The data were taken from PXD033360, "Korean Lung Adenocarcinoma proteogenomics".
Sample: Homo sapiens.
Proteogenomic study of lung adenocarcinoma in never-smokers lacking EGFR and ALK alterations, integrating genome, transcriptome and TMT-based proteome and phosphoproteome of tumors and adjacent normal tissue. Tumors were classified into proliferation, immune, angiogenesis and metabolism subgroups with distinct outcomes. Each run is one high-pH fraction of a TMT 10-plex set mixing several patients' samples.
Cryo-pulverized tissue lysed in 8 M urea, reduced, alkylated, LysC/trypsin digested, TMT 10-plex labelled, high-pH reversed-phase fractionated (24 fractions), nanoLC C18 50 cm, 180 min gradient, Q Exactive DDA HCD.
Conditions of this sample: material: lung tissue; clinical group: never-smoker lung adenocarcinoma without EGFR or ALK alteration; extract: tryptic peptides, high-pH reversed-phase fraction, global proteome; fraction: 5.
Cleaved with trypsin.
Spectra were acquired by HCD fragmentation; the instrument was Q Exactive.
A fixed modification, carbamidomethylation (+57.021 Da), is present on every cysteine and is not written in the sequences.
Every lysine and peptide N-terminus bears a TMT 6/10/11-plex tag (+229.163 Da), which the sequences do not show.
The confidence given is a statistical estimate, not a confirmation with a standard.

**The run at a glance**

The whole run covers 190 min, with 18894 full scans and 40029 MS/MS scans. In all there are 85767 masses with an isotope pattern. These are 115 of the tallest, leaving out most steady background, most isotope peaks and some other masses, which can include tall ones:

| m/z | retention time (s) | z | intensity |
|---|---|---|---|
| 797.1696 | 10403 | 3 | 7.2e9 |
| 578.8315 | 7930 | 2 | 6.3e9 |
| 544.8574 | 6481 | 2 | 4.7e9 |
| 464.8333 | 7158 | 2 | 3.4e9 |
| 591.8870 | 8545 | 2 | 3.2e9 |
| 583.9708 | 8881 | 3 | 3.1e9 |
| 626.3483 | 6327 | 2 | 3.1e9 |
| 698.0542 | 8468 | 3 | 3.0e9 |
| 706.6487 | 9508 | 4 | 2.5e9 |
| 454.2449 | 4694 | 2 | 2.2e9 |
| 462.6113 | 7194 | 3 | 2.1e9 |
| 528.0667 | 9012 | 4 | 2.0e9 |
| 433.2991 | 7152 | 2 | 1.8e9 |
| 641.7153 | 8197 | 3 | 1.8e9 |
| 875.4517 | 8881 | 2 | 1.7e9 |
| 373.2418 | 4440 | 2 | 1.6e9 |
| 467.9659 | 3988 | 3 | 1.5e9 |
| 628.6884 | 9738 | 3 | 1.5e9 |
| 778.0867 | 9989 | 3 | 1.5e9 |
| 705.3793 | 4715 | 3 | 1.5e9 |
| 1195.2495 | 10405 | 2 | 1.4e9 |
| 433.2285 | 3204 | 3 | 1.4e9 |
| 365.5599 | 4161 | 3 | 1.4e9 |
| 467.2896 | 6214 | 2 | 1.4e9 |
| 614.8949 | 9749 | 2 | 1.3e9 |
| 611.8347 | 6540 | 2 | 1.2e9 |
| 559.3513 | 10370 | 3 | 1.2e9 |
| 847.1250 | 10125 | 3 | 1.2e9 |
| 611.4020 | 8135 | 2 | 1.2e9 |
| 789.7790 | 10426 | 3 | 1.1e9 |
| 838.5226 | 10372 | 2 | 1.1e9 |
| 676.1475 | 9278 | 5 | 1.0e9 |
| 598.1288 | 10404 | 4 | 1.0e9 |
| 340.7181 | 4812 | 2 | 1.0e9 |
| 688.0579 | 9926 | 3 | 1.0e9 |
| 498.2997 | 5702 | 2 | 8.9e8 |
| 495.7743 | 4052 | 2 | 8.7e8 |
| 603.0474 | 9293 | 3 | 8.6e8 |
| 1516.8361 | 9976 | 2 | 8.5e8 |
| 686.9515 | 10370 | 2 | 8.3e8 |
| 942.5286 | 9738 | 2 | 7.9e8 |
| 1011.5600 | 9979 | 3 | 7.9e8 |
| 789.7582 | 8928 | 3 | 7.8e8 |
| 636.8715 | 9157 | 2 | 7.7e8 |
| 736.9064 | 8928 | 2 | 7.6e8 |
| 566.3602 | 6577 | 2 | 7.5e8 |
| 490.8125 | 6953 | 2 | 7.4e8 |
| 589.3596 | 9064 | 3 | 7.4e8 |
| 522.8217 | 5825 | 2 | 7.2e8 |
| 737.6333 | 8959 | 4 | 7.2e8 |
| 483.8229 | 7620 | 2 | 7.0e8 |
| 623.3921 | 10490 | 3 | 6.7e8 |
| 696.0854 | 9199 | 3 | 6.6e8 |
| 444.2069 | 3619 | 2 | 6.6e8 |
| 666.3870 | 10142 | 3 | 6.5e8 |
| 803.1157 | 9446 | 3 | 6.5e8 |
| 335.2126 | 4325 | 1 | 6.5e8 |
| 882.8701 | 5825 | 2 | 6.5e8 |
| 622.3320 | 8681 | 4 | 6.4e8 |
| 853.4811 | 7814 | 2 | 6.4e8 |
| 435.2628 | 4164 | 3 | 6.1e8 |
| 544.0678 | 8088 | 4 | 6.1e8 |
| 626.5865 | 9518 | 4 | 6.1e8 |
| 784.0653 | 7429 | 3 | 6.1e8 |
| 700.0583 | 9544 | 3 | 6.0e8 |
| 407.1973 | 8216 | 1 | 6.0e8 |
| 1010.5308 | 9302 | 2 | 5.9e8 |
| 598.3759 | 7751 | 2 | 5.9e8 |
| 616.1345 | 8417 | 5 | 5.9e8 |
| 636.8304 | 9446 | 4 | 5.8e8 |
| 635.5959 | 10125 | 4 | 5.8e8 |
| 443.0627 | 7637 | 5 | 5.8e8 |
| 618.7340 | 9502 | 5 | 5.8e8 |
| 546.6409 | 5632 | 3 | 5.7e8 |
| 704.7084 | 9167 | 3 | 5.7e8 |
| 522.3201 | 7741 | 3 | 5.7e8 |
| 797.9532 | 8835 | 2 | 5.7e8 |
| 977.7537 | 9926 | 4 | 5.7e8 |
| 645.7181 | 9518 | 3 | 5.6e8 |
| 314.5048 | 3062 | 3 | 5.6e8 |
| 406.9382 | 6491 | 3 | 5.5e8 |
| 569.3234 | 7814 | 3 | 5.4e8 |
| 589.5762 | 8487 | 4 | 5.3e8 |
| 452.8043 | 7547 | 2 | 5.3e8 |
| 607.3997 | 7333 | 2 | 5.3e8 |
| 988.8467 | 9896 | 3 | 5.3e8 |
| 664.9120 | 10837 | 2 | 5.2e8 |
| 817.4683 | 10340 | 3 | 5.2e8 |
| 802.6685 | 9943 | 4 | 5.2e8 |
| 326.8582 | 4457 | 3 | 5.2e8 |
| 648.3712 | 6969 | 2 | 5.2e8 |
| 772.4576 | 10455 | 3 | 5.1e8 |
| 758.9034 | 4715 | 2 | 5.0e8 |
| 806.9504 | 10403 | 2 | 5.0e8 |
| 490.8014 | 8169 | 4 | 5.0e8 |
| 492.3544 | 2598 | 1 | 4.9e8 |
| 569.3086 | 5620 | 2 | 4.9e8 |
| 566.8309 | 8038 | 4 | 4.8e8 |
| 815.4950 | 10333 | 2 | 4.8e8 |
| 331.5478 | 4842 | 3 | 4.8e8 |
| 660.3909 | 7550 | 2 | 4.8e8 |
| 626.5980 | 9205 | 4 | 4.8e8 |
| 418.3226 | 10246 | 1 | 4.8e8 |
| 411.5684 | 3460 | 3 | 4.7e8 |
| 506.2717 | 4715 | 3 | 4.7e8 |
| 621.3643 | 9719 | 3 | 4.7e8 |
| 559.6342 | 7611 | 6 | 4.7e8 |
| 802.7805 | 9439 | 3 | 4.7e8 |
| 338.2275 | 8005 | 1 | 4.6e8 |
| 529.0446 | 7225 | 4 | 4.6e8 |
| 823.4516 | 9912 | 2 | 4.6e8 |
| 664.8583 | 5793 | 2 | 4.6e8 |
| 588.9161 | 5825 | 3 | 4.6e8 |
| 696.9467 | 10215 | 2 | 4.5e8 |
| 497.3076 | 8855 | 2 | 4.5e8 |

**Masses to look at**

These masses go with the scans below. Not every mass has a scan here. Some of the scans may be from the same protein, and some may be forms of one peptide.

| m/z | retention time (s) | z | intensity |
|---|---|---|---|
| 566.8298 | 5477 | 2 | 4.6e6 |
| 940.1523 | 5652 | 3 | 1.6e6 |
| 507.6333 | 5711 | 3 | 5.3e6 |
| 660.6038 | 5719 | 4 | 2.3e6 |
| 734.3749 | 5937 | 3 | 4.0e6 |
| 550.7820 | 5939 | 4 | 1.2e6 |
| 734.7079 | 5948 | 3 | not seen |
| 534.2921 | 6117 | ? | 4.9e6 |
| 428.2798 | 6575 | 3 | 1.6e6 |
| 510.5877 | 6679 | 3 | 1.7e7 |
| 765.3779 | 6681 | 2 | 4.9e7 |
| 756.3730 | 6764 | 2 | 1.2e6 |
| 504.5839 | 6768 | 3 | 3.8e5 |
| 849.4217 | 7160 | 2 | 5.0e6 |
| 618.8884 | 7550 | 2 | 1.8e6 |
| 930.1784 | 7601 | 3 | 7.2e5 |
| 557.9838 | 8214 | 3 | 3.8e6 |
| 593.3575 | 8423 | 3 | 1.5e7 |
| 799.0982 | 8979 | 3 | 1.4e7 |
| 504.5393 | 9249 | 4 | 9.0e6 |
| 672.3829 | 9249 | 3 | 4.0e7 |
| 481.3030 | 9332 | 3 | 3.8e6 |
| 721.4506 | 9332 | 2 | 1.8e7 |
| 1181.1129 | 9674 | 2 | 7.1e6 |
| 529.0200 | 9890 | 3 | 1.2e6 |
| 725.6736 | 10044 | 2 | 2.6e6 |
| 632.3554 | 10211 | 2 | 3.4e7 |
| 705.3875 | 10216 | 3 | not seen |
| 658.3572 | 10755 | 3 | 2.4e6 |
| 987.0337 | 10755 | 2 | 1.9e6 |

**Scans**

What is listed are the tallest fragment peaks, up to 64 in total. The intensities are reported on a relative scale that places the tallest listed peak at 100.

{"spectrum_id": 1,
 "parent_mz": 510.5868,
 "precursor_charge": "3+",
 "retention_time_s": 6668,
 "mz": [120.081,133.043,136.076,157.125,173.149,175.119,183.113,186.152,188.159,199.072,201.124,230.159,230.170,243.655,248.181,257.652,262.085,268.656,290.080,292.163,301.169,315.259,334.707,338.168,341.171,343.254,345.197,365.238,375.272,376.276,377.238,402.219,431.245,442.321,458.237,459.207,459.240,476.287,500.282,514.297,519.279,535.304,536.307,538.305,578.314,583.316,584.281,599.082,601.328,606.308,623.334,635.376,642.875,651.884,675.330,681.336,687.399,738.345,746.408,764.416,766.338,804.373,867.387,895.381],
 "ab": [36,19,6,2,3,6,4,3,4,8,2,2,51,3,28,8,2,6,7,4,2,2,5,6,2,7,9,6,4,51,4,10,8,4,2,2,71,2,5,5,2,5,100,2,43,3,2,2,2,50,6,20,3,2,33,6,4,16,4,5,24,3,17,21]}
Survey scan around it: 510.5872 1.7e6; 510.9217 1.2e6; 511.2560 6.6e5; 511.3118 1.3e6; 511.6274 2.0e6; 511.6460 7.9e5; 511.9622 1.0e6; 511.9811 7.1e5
Candidate: DGGFCEVCK - 0.99
Fragment ions: 120.08 (imm F); 133.04 (imm C(cam)); 230.17 (whole tag); 262.09 (int CE-28); 268.66 (y2^2); 290.08 (int CE); 345.20 (b1); 376.28 (y1); 402.22 (b2); 431.25 (a3); 459.24 (b3); 519.28 (y2-17); 536.31 (y2); 578.31 (a4); 584.28 (y8-18^2); 606.31 (b4); 635.38 (y3); 738.35 (a5); 746.41 (y4-18); 764.42 (y4); 766.34 (b5); 867.39 (a6); 895.38 (b6)

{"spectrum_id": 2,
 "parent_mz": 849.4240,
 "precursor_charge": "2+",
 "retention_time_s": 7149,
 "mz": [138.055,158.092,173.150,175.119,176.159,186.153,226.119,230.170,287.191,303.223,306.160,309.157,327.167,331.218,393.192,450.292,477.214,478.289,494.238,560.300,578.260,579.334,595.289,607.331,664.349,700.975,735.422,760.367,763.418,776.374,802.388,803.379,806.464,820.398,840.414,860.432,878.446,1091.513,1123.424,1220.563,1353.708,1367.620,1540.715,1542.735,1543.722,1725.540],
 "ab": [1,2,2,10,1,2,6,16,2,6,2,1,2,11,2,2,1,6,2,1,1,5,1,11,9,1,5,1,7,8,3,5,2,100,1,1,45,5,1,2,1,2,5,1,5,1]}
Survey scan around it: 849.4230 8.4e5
Candidate: TFEGVDPQTTSMR - 0.99
Fragment ions: 158.09 (y1-17); 175.12 (y1); 226.12 (int PQ); 230.17 (whole tag); 303.22 (a1); 306.16 (y2); 309.16 (int PQT-18); 327.17 (int PQT); 331.22 (b1); 393.19 (y3); 450.29 (a2); 477.21 (y4-17); 478.29 (b2); 494.24 (y4); 578.26 (y5-17); 579.33 (a3); 595.29 (y5); 607.33 (b3); 664.35 (b4); 735.42 (a5); 763.42 (b5); 802.39 (y7-18); 803.38 (y7-17); 820.40 (y7); 840.41 (prec-18^2); 860.43 (b6-18); 878.45 (b6); 1091.51 (y10); 1220.56 (y11); 1367.62 (y12)

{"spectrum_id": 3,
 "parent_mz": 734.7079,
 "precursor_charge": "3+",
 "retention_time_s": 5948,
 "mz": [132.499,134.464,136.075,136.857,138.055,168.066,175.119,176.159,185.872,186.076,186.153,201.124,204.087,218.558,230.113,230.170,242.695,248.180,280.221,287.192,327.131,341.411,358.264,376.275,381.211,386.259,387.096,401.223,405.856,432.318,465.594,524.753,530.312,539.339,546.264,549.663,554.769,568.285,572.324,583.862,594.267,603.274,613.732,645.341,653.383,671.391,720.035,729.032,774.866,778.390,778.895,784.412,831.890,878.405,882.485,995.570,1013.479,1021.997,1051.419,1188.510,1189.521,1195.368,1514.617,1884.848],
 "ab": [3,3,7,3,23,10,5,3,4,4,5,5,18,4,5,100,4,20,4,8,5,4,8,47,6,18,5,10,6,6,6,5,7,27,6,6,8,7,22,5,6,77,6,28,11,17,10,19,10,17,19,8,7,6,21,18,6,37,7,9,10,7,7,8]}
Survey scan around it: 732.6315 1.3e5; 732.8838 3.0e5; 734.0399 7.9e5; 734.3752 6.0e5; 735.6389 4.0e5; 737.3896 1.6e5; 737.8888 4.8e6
Candidate: GVGSDRCEDITQNYK selected as M+2 - 0.99
Fragment ions: 136.08 (imm Y); 230.17 (whole tag); 287.19 (b1); 358.26 (a2); 376.28 (y1); 386.26 (b2); 401.22 (b6^2); 530.31 (b4); 539.34 (y2); 594.27 (b9-18^2); 603.27 (b9^2); 645.34 (b5); 653.38 (y3); 778.39 (y10^2); 778.90 (y10^2 M+1); 784.41 (b6-17); 882.49 (y5); 995.57 (y6); 1188.51 (b9-17); 1189.52 (b9-17 M+1)

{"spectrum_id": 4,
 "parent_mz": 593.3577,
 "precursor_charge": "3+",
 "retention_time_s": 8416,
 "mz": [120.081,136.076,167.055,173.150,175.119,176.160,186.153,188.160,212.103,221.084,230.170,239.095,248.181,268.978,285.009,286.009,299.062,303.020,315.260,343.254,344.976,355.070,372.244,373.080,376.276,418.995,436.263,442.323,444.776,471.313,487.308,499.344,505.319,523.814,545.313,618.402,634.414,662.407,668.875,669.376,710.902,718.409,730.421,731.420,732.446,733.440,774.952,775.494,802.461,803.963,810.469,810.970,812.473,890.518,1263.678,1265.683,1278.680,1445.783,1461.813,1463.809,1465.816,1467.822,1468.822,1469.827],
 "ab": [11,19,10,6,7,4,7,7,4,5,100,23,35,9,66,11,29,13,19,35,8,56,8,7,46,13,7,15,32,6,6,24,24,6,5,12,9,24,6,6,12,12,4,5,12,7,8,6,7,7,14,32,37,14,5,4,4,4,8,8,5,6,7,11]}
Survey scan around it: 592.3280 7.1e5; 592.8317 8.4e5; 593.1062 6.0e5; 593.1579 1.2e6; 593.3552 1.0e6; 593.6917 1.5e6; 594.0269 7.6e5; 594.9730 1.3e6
Candidate: LVGYLDRNLEK - 0.99
Fragment ions: 136.08 (imm Y); 230.17 (whole tag); 315.26 (a1); 343.25 (b1); 376.28 (y1); 436.26 (y5-17^2); 442.32 (b2); 444.78 (y5^2); 487.31 (y2-18); 499.34 (b3); 505.32 (y2); 523.81 (b7^2); 618.40 (y3); 634.41 (a4); 662.41 (b4); 668.88 (y9^2); 669.38 (y9^2 M+1); 718.41 (y10^2); 732.45 (y4); 775.49 (b5); 890.52 (b6)

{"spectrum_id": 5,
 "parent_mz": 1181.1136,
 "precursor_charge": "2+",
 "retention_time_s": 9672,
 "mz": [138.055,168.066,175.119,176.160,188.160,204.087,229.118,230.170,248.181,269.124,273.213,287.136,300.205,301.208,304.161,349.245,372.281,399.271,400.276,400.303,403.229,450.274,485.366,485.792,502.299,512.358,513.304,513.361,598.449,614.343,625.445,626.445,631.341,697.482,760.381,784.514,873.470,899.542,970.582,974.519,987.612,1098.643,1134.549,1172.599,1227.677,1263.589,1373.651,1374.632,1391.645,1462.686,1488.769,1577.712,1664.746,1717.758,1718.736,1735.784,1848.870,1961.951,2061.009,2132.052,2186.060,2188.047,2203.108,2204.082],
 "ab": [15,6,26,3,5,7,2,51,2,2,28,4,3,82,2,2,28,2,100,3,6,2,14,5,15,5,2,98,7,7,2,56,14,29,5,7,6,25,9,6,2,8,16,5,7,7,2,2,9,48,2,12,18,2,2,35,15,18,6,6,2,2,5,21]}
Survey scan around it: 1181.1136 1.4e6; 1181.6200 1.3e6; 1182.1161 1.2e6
Candidate: AVLLASDAQECTLEEVVER - 0.99
Fragment ions: 175.12 (y1); 229.12 (int EV); 230.17 (whole tag); 273.21 (a1); 287.14 (y2-17); 301.21 (b1); 304.16 (y2); 372.28 (a2); 400.28 (b2); 403.23 (y3); 485.37 (a3); 502.30 (y4); 513.36 (b3); 598.45 (a4); 626.45 (b4); 631.34 (y5); 697.48 (b5); 760.38 (y6); 784.51 (b6); 873.47 (y7); 899.54 (b7); 970.58 (b8); 974.52 (y8); 1098.64 (b9); 1134.55 (y9); 1172.60 (prec-17^2); 1227.68 (b10); 1263.59 (y10); 1373.65 (y11-18); 1374.63 (y11-17); 1391.65 (y11); 1462.69 (y12); 1488.77 (b12); 1577.71 (y13); 1664.75 (y14); 1717.76 (y15-18); 1735.78 (y15); 1848.87 (y16); 1961.95 (y17); 2061.01 (y18)

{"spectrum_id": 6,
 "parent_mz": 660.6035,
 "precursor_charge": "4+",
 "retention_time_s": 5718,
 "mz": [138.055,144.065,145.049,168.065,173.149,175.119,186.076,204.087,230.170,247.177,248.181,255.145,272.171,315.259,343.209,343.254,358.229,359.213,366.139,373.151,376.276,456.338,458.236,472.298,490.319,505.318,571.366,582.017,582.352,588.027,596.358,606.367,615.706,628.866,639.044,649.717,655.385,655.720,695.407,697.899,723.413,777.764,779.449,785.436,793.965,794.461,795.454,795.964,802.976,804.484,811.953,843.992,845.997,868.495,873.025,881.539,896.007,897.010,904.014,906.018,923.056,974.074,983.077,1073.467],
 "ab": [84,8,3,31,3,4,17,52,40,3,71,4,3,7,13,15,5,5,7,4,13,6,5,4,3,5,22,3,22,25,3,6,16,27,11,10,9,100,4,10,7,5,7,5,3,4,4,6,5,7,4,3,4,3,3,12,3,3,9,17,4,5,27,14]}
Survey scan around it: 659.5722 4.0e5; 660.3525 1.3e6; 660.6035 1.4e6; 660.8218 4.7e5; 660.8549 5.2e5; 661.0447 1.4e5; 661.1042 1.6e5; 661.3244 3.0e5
Candidate: LIDNNKTEK with an N-glycan of about 876 Da, composition not settled, taking the precursor as the M+1 isotope peak - 0.90
Fragment ions: 138.06 (oxonium HexNAc fragment); 144.07 (oxonium HexNAc fragment); 168.07 (oxonium HexNAc-2H2O); 186.08 (oxonium HexNAc-H2O); 204.09 (oxonium HexNAc); 230.17 (whole tag); 315.26 (a1); 343.25 (b1); 366.14 (oxonium HexHexNAc); 376.28 (y1); 456.34 (b2); 505.32 (y2); 571.37 (b3); 588.03 (Y0^3); 596.36 (y6^2); 606.37 (y3); 655.72 (Y1^3); 723.41 (Y2^3); 881.54 (Y0^2); 983.08 (Y1^2)

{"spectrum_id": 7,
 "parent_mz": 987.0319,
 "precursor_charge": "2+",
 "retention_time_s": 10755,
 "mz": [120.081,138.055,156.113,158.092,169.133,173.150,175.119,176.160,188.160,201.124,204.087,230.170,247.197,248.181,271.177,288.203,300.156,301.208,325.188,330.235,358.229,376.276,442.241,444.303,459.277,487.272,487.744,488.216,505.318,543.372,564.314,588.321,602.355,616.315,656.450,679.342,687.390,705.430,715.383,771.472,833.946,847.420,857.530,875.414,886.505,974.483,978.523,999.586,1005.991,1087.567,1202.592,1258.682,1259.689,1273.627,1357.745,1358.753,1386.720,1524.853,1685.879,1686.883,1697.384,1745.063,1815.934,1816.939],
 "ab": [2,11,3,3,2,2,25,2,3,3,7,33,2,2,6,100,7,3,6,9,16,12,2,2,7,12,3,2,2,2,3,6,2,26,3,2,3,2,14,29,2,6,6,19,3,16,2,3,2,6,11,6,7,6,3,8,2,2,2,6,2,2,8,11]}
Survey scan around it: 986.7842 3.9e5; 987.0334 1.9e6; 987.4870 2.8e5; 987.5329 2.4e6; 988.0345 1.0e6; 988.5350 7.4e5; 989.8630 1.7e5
Candidate: QEEVCVIDALLADIR - 0.99
Fragment ions: 158.09 (y1-17); 175.12 (y1); 230.17 (whole tag); 271.18 (y2-17); 288.20 (y2); 300.16 (int IDA); 330.24 (a1); 358.23 (b1); 459.28 (a2); 487.27 (b2); 488.22 (int EVCV); 588.32 (a3); 616.32 (b3); 687.39 (a4); 715.38 (b4); 771.47 (y7); 847.42 (a5); 875.41 (b5); 886.51 (y8); 974.48 (b6); 978.52 (prec-17^2); 999.59 (y9); 1087.57 (b7); 1202.59 (b8); 1258.68 (y11); 1259.69 (y11 M+1); 1273.63 (b9); 1357.75 (y12); 1386.72 (b10); 1685.88 (b13)

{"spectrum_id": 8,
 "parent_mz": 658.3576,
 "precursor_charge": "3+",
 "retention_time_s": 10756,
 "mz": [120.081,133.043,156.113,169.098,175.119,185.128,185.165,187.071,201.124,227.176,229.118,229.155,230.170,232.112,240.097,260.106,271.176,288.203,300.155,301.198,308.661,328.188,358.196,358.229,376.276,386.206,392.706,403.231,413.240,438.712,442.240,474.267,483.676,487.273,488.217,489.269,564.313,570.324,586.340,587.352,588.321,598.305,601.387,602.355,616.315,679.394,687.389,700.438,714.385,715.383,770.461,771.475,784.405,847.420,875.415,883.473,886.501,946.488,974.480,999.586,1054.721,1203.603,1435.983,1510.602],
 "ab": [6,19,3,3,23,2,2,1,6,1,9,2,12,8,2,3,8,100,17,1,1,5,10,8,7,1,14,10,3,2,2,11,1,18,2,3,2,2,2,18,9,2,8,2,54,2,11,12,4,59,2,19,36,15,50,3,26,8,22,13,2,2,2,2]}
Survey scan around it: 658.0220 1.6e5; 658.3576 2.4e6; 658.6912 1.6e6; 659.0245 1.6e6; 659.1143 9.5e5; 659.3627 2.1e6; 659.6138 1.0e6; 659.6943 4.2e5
The same neutral mass as scan 7, at another charge and at about the same time. The peaks in common include scan 7's b4, b5, b6, y1, y2, y7, y8 and y9.
Candidate: QEEVCVIDALLADIR - 0.99
Fragment ions: 133.04 (imm C(cam)); 175.12 (y1); 185.13 (int AL); 187.07 (int DA); 201.12 (int EV-28); 227.18 (int LL); 229.12 (int EV); 230.17 (whole tag); 232.11 (int VC-28); 260.11 (int VC); 271.18 (y2-17); 288.20 (y2); 300.16 (int IDA); 328.19 (int VID); 358.23 (b1); 386.21 (y3-17); 403.23 (y3); 413.24 (int IDAL); 474.27 (y4); 487.27 (b2); 488.22 (int EVCV); 570.32 (y5-17); 587.35 (y5); 588.32 (a3); 598.31 (b3-18); 616.32 (b3); 687.39 (a4); 700.44 (y6); 715.38 (b4); 771.48 (y7); 847.42 (a5); 875.42 (b5); 886.50 (y8); 946.49 (a6); 974.48 (b6); 999.59 (y9)

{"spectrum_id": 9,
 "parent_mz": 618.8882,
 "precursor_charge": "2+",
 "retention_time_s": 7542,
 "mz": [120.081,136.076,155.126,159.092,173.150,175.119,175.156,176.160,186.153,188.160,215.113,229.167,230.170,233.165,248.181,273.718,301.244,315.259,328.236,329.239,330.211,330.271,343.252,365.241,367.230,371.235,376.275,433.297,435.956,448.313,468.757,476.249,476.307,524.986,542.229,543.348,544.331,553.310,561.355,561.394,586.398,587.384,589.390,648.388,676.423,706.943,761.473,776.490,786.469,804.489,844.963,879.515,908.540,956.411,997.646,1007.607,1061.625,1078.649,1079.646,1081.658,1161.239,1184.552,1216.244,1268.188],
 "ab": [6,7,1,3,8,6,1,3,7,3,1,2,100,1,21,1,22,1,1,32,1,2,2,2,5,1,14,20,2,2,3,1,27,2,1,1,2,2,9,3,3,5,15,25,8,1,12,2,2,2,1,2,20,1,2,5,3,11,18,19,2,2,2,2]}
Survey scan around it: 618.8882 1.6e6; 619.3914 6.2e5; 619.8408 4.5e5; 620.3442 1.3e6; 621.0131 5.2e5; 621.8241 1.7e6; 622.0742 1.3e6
Candidate: VFLSQGK - 0.99
Fragment ions: 120.08 (imm F); 230.17 (whole tag); 301.24 (a1); 329.24 (b1); 376.28 (y1); 433.30 (y2); 448.31 (a2); 476.25 (int FLSQ); 476.31 (b2); 543.35 (y3-18); 544.33 (y3-17); 561.36 (y3); 561.39 (a3); 589.39 (b3); 648.39 (y4); 676.42 (b4); 761.47 (y5); 776.49 (a5); 786.47 (b5-18); 804.49 (b5); 908.54 (y6)

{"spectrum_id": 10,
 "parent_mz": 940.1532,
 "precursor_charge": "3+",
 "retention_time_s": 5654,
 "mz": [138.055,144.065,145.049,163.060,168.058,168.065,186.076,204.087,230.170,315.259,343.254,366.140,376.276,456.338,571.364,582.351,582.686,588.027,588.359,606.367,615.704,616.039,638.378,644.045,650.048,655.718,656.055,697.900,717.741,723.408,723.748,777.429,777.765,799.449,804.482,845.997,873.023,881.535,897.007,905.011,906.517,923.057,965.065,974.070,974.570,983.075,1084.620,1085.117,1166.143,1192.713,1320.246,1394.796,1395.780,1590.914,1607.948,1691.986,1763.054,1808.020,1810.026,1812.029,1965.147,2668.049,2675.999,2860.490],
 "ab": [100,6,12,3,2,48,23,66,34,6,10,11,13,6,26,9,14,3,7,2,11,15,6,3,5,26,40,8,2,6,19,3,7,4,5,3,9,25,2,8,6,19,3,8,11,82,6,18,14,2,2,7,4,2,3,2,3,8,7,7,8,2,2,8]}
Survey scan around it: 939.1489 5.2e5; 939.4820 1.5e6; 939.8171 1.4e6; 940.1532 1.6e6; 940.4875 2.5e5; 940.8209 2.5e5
Candidate: LIDNN(+1054.37)KTEK selected as M+2 - 0.90
Fragment ions: 138.06 (oxonium HexNAc fragment); 144.07 (oxonium HexNAc fragment); 168.07 (oxonium HexNAc-2H2O); 186.08 (oxonium HexNAc-H2O); 204.09 (oxonium HexNAc); 230.17 (whole tag); 315.26 (a1); 343.25 (b1); 366.14 (oxonium HexHexNAc); 376.28 (y1); 456.34 (b2); 571.36 (b3); 588.03 (Y0^3); 588.36 (y3-18); 606.37 (y3); 655.72 (Y1^3); 656.06 (Y1^3 M+1); 723.41 (Y2^3); 723.75 (Y2^3 M+1); 777.43 (Y3^3); 777.77 (Y3^3 M+1); 799.45 (b5); 881.54 (Y0^2); 983.08 (Y1^2); 1084.62 (Y2^2); 1085.12 (Y2^2 M+1); 1965.15 (Y1)

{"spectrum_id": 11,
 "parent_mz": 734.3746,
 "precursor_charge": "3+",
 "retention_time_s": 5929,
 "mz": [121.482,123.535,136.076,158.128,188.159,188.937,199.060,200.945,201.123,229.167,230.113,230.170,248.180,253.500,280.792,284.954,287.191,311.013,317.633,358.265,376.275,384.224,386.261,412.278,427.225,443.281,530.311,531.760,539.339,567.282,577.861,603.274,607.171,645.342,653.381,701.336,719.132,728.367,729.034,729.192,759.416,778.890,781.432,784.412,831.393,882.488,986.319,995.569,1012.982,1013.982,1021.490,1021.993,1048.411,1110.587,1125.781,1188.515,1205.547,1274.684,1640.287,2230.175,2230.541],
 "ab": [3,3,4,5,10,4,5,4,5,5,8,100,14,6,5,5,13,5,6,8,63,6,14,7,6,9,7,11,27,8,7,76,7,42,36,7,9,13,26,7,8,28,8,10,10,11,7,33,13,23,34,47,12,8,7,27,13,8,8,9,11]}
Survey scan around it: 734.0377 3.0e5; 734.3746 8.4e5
Candidate: GVGSDRCEDITQNYK selected as M+1 - 0.99
Fragment ions: 136.08 (imm Y); 230.11 (int TQ); 230.17 (whole tag); 287.19 (b1); 358.27 (a2); 376.28 (y1); 386.26 (b2); 443.28 (b3); 530.31 (b4); 539.34 (y2); 603.27 (b9^2); 645.34 (b5); 653.38 (y3); 701.34 (b11-18^2); 728.37 (prec-17^3); 781.43 (y4); 784.41 (b6-17); 831.39 (b13^2); 882.49 (y5); 995.57 (y6); 1110.59 (y7); 1188.52 (b9-17); 1205.55 (b9)

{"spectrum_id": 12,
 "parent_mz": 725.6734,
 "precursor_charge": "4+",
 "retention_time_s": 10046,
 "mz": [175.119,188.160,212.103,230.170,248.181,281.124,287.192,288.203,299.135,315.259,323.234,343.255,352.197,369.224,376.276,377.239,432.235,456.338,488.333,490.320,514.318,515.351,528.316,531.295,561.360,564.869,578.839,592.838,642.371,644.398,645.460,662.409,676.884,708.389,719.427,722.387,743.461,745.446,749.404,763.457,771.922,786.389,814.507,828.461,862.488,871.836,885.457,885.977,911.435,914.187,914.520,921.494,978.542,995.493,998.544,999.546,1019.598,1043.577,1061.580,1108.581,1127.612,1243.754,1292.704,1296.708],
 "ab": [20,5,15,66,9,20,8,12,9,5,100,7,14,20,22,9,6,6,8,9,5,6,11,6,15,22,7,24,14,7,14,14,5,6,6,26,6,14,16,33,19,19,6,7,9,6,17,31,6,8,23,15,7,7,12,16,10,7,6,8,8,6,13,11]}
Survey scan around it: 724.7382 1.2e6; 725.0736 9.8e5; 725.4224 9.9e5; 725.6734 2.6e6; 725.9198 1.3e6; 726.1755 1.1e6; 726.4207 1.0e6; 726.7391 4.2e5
Candidate: GPGKQEEVCVIDALLADIRK selected as M+1 - 0.99
Fragment ions: 230.17 (whole tag); 287.19 (b1); 323.23 (y3^2); 376.28 (y1); 515.35 (y2-17); 528.32 (b6^2); 564.87 (y8^2); 592.84 (b7^2); 642.37 (b8^2); 645.46 (y3); 722.39 (b9^2); 743.46 (y4-17); 771.92 (b10^2); 828.46 (b11^2); 885.98 (b12^2); 921.49 (b13^2); 978.54 (y15-17^2); 1061.58 (b16-17^2); 1127.61 (b17^2); 1243.75 (y9)

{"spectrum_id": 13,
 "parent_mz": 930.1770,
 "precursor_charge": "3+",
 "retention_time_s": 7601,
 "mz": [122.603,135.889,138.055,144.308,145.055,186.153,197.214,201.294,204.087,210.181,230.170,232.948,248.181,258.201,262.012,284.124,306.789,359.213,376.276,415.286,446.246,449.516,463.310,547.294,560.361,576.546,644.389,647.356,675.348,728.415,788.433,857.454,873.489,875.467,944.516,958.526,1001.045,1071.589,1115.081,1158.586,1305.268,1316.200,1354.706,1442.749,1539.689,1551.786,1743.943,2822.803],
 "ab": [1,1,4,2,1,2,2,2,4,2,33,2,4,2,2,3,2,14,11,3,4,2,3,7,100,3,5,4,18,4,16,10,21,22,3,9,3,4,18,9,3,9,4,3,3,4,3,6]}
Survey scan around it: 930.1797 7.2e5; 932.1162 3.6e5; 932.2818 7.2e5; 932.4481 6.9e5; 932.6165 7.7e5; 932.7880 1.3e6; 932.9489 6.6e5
Candidate: ESTQLSPADLTEGKPTDPSK - 0.99
Fragment ions: 230.17 (whole tag); 284.12 (int PAD); 359.21 (b1); 376.28 (y1); 415.29 (int GK); 446.25 (b2); 463.31 (y2); 547.29 (b3); 560.36 (y3); 644.39 (y8^2); 647.36 (a4); 675.35 (b4); 788.43 (b5); 857.45 (b6-18); 873.49 (y6); 875.47 (b6); 958.53 (b14^2); 1001.05 (y15^2); 1115.08 (b17^2); 1158.59 (b9); 1354.71 (b11-18)

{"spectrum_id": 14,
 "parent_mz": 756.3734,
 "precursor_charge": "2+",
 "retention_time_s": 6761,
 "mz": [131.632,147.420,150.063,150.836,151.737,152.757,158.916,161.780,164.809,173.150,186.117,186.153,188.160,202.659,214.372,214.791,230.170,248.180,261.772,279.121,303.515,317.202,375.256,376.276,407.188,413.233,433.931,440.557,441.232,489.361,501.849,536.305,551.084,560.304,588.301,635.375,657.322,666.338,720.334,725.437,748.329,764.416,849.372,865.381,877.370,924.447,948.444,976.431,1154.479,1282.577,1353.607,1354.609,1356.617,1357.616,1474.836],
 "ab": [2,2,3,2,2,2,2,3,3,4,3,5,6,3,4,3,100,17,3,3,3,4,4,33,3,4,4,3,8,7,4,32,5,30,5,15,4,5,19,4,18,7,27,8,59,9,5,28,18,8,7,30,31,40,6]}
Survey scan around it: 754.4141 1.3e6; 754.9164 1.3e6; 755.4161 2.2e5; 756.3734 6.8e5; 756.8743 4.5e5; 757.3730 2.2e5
Compared with scan 1, this peptide measures about 18.01 Da lighter. Shared peaks include that scan's y1, y2, y3 and y4. Moved by the same mass: scan 1's b3 to 441.23, b4 to 588.30, b5 to 748.33, b6 to 877.37.
Candidate: D(-18.01)GGFCEVCK - 0.85
Fragment ions: 230.17 (whole tag); 376.28 (y1); 413.23 (a3); 441.23 (b3); 536.31 (y2); 560.30 (a4); 588.30 (b4); 635.38 (y3); 720.33 (a5); 748.33 (b5); 764.42 (y4); 849.37 (a6); 877.37 (b6); 924.45 (y5); 948.44 (a7); 976.43 (b7)

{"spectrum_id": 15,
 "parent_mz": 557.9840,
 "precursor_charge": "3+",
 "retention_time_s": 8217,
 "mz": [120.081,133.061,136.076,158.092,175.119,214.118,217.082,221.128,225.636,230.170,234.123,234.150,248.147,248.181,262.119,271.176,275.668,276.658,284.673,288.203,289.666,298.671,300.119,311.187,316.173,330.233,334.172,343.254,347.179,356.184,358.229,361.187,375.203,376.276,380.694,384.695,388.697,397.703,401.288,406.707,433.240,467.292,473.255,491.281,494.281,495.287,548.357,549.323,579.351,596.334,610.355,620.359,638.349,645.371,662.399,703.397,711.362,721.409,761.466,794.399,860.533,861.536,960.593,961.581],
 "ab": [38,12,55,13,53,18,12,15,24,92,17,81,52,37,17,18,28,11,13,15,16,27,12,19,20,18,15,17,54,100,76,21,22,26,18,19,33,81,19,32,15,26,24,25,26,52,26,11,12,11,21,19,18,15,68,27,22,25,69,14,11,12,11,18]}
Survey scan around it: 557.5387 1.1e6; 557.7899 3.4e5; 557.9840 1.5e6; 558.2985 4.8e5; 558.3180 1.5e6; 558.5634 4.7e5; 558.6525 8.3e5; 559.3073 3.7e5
Candidate: QHTDTVVNFLIR - 0.99
Fragment ions: 120.08 (imm F); 158.09 (y1-17); 175.12 (y1); 214.12 (int VN); 217.08 (int TD); 230.17 (whole tag); 234.12 (int NF-28); 248.15 (b2^2); 262.12 (int NF); 271.18 (y2-17); 288.20 (y2); 289.67 (b3-18^2); 298.67 (b3^2); 330.23 (a1); 347.18 (b4-18^2); 356.18 (b4^2); 358.23 (b1); 361.19 (int VNF); 375.20 (int NFL); 397.70 (b5-18^2); 401.29 (y3); 406.71 (b5^2); 467.29 (a2); 495.29 (b2); 548.36 (y4); 596.33 (b3); 645.37 (y5-17); 662.40 (y5); 711.36 (b4); 761.47 (y6); 794.40 (b5-18); 860.53 (y7); 861.54 (y7 M+1); 961.58 (y8)

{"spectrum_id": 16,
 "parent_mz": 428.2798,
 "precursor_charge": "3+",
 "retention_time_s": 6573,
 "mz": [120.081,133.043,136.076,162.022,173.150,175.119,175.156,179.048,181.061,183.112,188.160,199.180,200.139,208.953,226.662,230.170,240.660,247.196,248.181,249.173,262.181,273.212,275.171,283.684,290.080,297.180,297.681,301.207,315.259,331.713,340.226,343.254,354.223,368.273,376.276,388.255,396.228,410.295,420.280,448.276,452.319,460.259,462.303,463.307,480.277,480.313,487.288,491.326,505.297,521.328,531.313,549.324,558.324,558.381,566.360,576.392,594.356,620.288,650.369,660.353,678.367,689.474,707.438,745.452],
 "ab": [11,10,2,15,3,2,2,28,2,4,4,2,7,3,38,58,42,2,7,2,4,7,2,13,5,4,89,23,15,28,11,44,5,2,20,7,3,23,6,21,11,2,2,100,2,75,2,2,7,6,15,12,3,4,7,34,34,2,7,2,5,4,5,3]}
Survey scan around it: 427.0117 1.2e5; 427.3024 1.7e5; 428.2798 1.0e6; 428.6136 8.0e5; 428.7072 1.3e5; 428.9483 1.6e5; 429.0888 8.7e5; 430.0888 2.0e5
Candidate: LHNLISK - 0.99
Fragment ions: 230.17 (whole tag); 240.66 (b2^2); 297.68 (b3^2); 315.26 (a1); 343.25 (b1); 354.22 (b4^2); 376.28 (y1); 452.32 (a2); 462.30 (b2-18); 463.31 (y2); 480.31 (b2); 558.38 (y3-18); 566.36 (a3); 576.39 (y3); 594.36 (b3); 689.47 (y4); 707.44 (b4)

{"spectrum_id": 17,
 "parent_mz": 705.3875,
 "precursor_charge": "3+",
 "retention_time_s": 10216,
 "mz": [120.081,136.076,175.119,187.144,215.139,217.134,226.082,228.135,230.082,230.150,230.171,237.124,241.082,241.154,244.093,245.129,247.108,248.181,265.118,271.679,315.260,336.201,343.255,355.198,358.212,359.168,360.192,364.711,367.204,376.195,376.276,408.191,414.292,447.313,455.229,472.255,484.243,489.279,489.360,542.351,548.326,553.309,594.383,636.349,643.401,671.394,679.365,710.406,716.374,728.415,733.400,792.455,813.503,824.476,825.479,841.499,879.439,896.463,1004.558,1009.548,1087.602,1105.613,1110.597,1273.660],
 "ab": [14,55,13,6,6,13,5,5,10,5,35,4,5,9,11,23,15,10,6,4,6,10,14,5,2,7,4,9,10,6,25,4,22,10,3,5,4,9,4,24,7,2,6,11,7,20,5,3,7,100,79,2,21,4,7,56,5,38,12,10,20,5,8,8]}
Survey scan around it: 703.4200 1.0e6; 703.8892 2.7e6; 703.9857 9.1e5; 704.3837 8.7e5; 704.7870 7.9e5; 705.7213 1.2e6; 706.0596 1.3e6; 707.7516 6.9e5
Candidate: LAQEGIYTLYPFINSR - 0.99
Fragment ions: 120.08 (imm F); 136.08 (imm Y); 175.12 (y1); 187.14 (int TL-28); 215.14 (int TL); 217.13 (int PF-28); 228.14 (int IN); 230.17 (whole tag); 237.12 (int YT-28); 245.13 (int PF); 247.11 (int YT-18); 265.12 (int YT); 315.26 (a1); 343.26 (b1); 358.21 (int PFI); 359.17 (y3-17); 367.20 (y6^2); 376.20 (y3); 408.19 (int YPF); 414.29 (b2); 472.26 (y4-17); 489.28 (y4); 542.35 (b3); 636.35 (y5); 643.40 (a4); 671.39 (b4); 710.41 (b5-18); 716.37 (y6-17); 728.42 (b5); 733.40 (y6); 813.50 (a6); 824.48 (b6-17); 841.50 (b6); 879.44 (y7-17); 896.46 (y7); 1004.56 (b7); 1009.55 (y8); 1087.60 (b8-18); 1105.61 (b8); 1110.60 (y9); 1273.66 (y10)

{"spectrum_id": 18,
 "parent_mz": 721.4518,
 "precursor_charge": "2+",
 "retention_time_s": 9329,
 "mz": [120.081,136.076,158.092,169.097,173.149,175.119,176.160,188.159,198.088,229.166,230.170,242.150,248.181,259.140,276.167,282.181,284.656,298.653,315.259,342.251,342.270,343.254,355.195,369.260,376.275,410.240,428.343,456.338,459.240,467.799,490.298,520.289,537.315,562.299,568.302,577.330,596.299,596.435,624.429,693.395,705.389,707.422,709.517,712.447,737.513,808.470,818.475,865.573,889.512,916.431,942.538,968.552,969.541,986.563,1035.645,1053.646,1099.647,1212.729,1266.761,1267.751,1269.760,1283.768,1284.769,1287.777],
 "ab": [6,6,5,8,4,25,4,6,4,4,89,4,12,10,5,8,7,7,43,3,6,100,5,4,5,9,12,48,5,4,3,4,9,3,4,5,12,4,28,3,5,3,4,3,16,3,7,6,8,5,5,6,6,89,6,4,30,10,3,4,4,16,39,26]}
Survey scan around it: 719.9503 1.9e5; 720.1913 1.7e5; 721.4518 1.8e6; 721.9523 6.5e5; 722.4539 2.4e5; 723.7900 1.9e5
Candidate: LLPALQSTITR - 0.99
Fragment ions: 158.09 (y1-17); 169.10 (int PA); 175.12 (y1); 230.17 (whole tag); 242.15 (int LQ); 259.14 (y2-17); 276.17 (y2); 282.18 (int LPA); 315.26 (a1); 343.25 (b1); 410.24 (int PALQ); 428.34 (a2); 456.34 (b2); 490.30 (y4); 577.33 (y5); 596.44 (a4); 624.43 (b4); 705.39 (y6); 709.52 (a5); 712.45 (prec-18^2); 737.51 (b5); 818.48 (y7); 865.57 (b6); 889.51 (y8); 968.55 (y9-18); 969.54 (y9-17); 986.56 (y9); 1035.65 (b8-18); 1053.65 (b8); 1099.65 (y10)

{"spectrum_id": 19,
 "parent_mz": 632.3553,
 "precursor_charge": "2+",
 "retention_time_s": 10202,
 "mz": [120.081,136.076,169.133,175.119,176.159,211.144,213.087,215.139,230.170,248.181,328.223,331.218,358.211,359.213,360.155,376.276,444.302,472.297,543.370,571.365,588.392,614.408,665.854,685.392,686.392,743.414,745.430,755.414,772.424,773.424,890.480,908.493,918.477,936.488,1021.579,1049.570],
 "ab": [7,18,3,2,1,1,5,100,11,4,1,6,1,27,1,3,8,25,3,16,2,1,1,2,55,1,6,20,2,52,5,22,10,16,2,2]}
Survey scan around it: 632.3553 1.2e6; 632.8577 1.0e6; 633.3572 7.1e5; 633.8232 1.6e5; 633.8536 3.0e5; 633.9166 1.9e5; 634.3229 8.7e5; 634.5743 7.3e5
Candidate: EIVDSYLPV - 0.99
Fragment ions: 136.08 (imm Y); 211.14 (int LP); 215.14 (y2); 230.17 (whole tag); 328.22 (y3); 331.22 (a1); 359.21 (b1); 444.30 (a2); 472.30 (b2); 543.37 (a3); 571.37 (b3); 686.39 (b4); 745.43 (a5); 755.41 (b5-18); 773.42 (b5); 908.49 (a6); 918.48 (b6-18); 936.49 (b6); 1021.58 (a7); 1049.57 (b7)

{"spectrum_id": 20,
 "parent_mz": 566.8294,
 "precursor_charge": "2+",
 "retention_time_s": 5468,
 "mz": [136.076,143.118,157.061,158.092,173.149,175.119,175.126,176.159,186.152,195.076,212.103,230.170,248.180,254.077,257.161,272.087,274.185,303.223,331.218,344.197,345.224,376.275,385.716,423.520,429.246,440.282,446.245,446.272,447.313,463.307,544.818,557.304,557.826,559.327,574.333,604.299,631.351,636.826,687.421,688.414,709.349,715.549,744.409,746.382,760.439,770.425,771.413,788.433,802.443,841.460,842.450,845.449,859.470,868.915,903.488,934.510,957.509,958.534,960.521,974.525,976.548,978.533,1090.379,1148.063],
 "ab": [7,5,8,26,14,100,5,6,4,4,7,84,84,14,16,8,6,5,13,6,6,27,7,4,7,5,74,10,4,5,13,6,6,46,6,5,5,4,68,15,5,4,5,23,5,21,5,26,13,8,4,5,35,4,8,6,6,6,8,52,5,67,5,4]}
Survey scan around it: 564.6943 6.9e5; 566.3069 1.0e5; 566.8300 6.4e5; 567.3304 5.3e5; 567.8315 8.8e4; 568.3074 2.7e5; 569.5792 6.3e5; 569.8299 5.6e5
Candidate: TDIQTAVR - 0.99
Fragment ions: 158.09 (y1-17); 175.12 (y1); 230.17 (whole tag); 257.16 (y2-17); 274.19 (y2); 303.22 (a1); 331.22 (b1); 345.22 (y3); 429.25 (y4-17); 446.25 (b2); 446.27 (y4); 557.30 (y5-17); 557.83 (prec-18^2); 559.33 (b3); 574.33 (y5); 687.42 (y6); 760.44 (a5); 770.43 (b5-18); 771.41 (b5-17); 788.43 (b5); 802.44 (y7); 841.46 (b6-18); 842.45 (b6-17); 859.47 (b6); 958.53 (b7)

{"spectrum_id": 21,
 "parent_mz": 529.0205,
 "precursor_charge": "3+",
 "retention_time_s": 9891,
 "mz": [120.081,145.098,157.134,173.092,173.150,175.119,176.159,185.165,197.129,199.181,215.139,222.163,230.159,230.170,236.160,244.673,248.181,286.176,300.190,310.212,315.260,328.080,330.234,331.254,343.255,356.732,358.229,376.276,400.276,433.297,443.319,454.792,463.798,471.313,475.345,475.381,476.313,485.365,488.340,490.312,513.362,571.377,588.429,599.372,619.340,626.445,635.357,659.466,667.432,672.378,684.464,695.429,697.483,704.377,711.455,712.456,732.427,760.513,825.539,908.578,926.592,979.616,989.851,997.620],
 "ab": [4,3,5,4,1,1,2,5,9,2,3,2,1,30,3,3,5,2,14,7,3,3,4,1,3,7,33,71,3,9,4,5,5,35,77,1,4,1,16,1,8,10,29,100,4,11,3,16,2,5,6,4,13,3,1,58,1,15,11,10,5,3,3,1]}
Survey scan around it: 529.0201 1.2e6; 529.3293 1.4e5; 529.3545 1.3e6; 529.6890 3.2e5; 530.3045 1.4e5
Candidate: QGAIIIASLIK - 0.95
Fragment ions: 230.17 (whole tag); 330.23 (a1); 358.23 (b1); 376.28 (y1); 571.38 (a4); 599.37 (b4); 684.46 (a5); 695.43 (b5-17); 712.46 (b5); 760.51 (y5); 825.54 (b6)

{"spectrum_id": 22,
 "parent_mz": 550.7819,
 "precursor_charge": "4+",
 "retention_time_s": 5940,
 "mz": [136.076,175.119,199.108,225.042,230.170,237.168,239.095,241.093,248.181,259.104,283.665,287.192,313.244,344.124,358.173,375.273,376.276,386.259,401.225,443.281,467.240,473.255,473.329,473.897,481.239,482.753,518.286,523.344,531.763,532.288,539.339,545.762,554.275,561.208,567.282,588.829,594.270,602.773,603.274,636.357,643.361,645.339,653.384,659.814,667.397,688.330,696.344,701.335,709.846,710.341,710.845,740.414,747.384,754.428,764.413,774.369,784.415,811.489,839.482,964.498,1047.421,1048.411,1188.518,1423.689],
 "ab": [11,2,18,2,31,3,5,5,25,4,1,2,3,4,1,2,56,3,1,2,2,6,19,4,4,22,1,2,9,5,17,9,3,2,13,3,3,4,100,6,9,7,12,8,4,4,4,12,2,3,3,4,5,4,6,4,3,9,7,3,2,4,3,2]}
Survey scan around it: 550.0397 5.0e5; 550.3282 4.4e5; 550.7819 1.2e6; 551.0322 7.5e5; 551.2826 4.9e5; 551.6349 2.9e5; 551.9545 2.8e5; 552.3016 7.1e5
Candidate: GVGSDRCEDITQNYK - 0.99
Fragment ions: 136.08 (imm Y); 230.17 (whole tag); 287.19 (b1); 376.28 (y1); 386.26 (b2); 401.23 (b6^2); 443.28 (b3); 481.24 (b7^2); 539.34 (y2); 545.76 (b8^2); 561.21 (int DRCE); 594.27 (b9-18^2); 603.27 (b9^2); 636.36 (y3-17); 645.34 (b5); 653.38 (y3); 659.81 (b10^2); 701.34 (b11-18^2); 710.34 (b11^2); 710.85 (b11^2 M+1); 764.41 (y4-17); 774.37 (b12^2); 784.42 (b6-17); 1188.52 (b9-17)

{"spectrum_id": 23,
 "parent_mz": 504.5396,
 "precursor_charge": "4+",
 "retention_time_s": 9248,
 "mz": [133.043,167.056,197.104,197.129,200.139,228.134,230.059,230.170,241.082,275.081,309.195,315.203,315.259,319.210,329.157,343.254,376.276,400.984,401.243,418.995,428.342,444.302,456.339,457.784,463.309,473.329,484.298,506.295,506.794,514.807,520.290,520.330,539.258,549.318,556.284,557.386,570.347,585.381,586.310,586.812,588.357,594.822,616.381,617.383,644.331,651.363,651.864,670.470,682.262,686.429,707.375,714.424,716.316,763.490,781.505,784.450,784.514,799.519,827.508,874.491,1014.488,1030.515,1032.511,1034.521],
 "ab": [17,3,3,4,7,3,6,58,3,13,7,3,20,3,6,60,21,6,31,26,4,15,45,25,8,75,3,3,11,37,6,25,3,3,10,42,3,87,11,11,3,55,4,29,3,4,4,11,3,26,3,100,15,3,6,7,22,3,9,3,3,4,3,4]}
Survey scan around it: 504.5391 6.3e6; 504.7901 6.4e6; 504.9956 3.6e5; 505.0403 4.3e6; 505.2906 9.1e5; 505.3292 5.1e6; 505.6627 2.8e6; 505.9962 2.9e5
Candidate: LLEEICNLGRDPK - 0.99
Fragment ions: 133.04 (imm C(cam)); 200.14 (int NL-28); 228.13 (int NL); 230.17 (whole tag); 275.08 (int CN); 315.26 (a1); 329.16 (int GRD); 343.25 (b1); 376.28 (y1); 401.24 (y5^2); 428.34 (a2); 456.34 (b2); 457.78 (y6^2); 473.33 (y2); 506.30 (y7-17^2); 514.81 (y7^2); 557.39 (a3); 570.35 (y3-18); 585.38 (b3); 586.31 (y8-17^2); 586.81 (y8-17^2 M+1); 588.36 (y3); 594.82 (y8^2); 651.36 (y9^2); 651.86 (y9^2 M+1); 686.43 (a4); 707.38 (y10-17^2); 714.42 (b4); 784.45 (y5-17); 827.51 (b5)

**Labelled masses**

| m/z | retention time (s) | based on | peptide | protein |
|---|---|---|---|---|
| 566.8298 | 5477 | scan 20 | TDIQTAVR | PSAP |
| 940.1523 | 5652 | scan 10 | LIDNN(+1054.37)KTEK selected as M+2 | PSAP |
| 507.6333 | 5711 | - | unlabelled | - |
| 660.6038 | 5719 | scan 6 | LIDNNKTEK plus an N-glycan near 876 Da; its composition is open, taking the precursor as the M+1 isotope peak | PSAP |
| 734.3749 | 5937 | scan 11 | GVGSDRCEDITQNYK selected as M+1 | EPB42 |
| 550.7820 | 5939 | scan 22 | GVGSDRCEDITQNYK | EPB42 |
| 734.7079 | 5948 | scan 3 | GVGSDRCEDITQNYK selected as M+2 | EPB42 |
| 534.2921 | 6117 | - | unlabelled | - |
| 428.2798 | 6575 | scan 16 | LHNLISK | TRRAP |
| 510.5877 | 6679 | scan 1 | DGGFCEVCK | PSAP |
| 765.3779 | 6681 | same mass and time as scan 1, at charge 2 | DGGFCEVCK | PSAP |
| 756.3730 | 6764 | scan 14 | D(-18.01)GGFCEVCK | PSAP |
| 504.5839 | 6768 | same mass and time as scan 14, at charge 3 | D(-18.01)GGFCEVCK | PSAP |
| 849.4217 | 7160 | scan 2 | TFEGVDPQTTSMR | GDI1 |
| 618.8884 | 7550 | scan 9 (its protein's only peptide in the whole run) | VFLSQGK | ABCA8 (rests on one peptide) |
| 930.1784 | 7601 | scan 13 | ESTQLSPADLTEGKPTDPSK | NSUN2 |
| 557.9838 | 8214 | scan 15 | QHTDTVVNFLIR | TRRAP |
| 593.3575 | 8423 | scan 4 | LVGYLDRNLEK | PSAP |
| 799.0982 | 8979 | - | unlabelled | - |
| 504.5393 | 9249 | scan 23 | LLEEICNLGRDPK | HUWE1 |
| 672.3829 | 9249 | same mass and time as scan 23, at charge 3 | LLEEICNLGRDPK | HUWE1 |
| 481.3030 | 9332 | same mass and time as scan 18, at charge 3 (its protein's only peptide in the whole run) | LLPALQSTITR | ALDH3B1 (or a close relative) (rests on one peptide) |
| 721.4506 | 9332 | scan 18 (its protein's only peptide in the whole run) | LLPALQSTITR | ALDH3B1 (or a close relative) (rests on one peptide) |
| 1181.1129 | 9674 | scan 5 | AVLLASDAQECTLEEVVER | INF2 |
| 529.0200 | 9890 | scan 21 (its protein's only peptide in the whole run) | QGAIIIASLIK | CRPPA (rests on one peptide) |
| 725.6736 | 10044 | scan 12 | GPGKQEEVCVIDALLADIRK selected as M+1 | INF2 |
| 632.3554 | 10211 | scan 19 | EIVDSYLPV | PSAP |
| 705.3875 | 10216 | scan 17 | LAQEGIYTLYPFINSR | NSUN2 |
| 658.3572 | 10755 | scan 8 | QEEVCVIDALLADIR | INF2 |
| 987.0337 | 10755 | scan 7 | QEEVCVIDALLADIR | INF2 |

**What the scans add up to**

- Scans 1, 4, 6, 10, 14, 19 and 20: 5 peptides of Prosaposin (PSAP, P07602). These scans cover residues 108-116, 206-213, 328-336, 405-413 and 415-425 of its 524 residues.
- Scans 5, 7, 8 and 12: 3 peptides of Inverted formin-2 (INF2, Q27J81). These scans cover residues 322-340 and 963-982 of its 1249 residues.
- Scans 13 and 17: 2 peptides of RNA cytosine C(5)-methyltransferase NSUN2 (NSUN2, Q08J23). These scans cover residues 451-470 and 603-618 of its 767 residues.
- Scans 15 and 16: 2 peptides of Transformation/transcription domain-associated protein (TRRAP, Q9Y4A5). These scans cover residues 2092-2103 and 3434-3440 of its 3859 residues.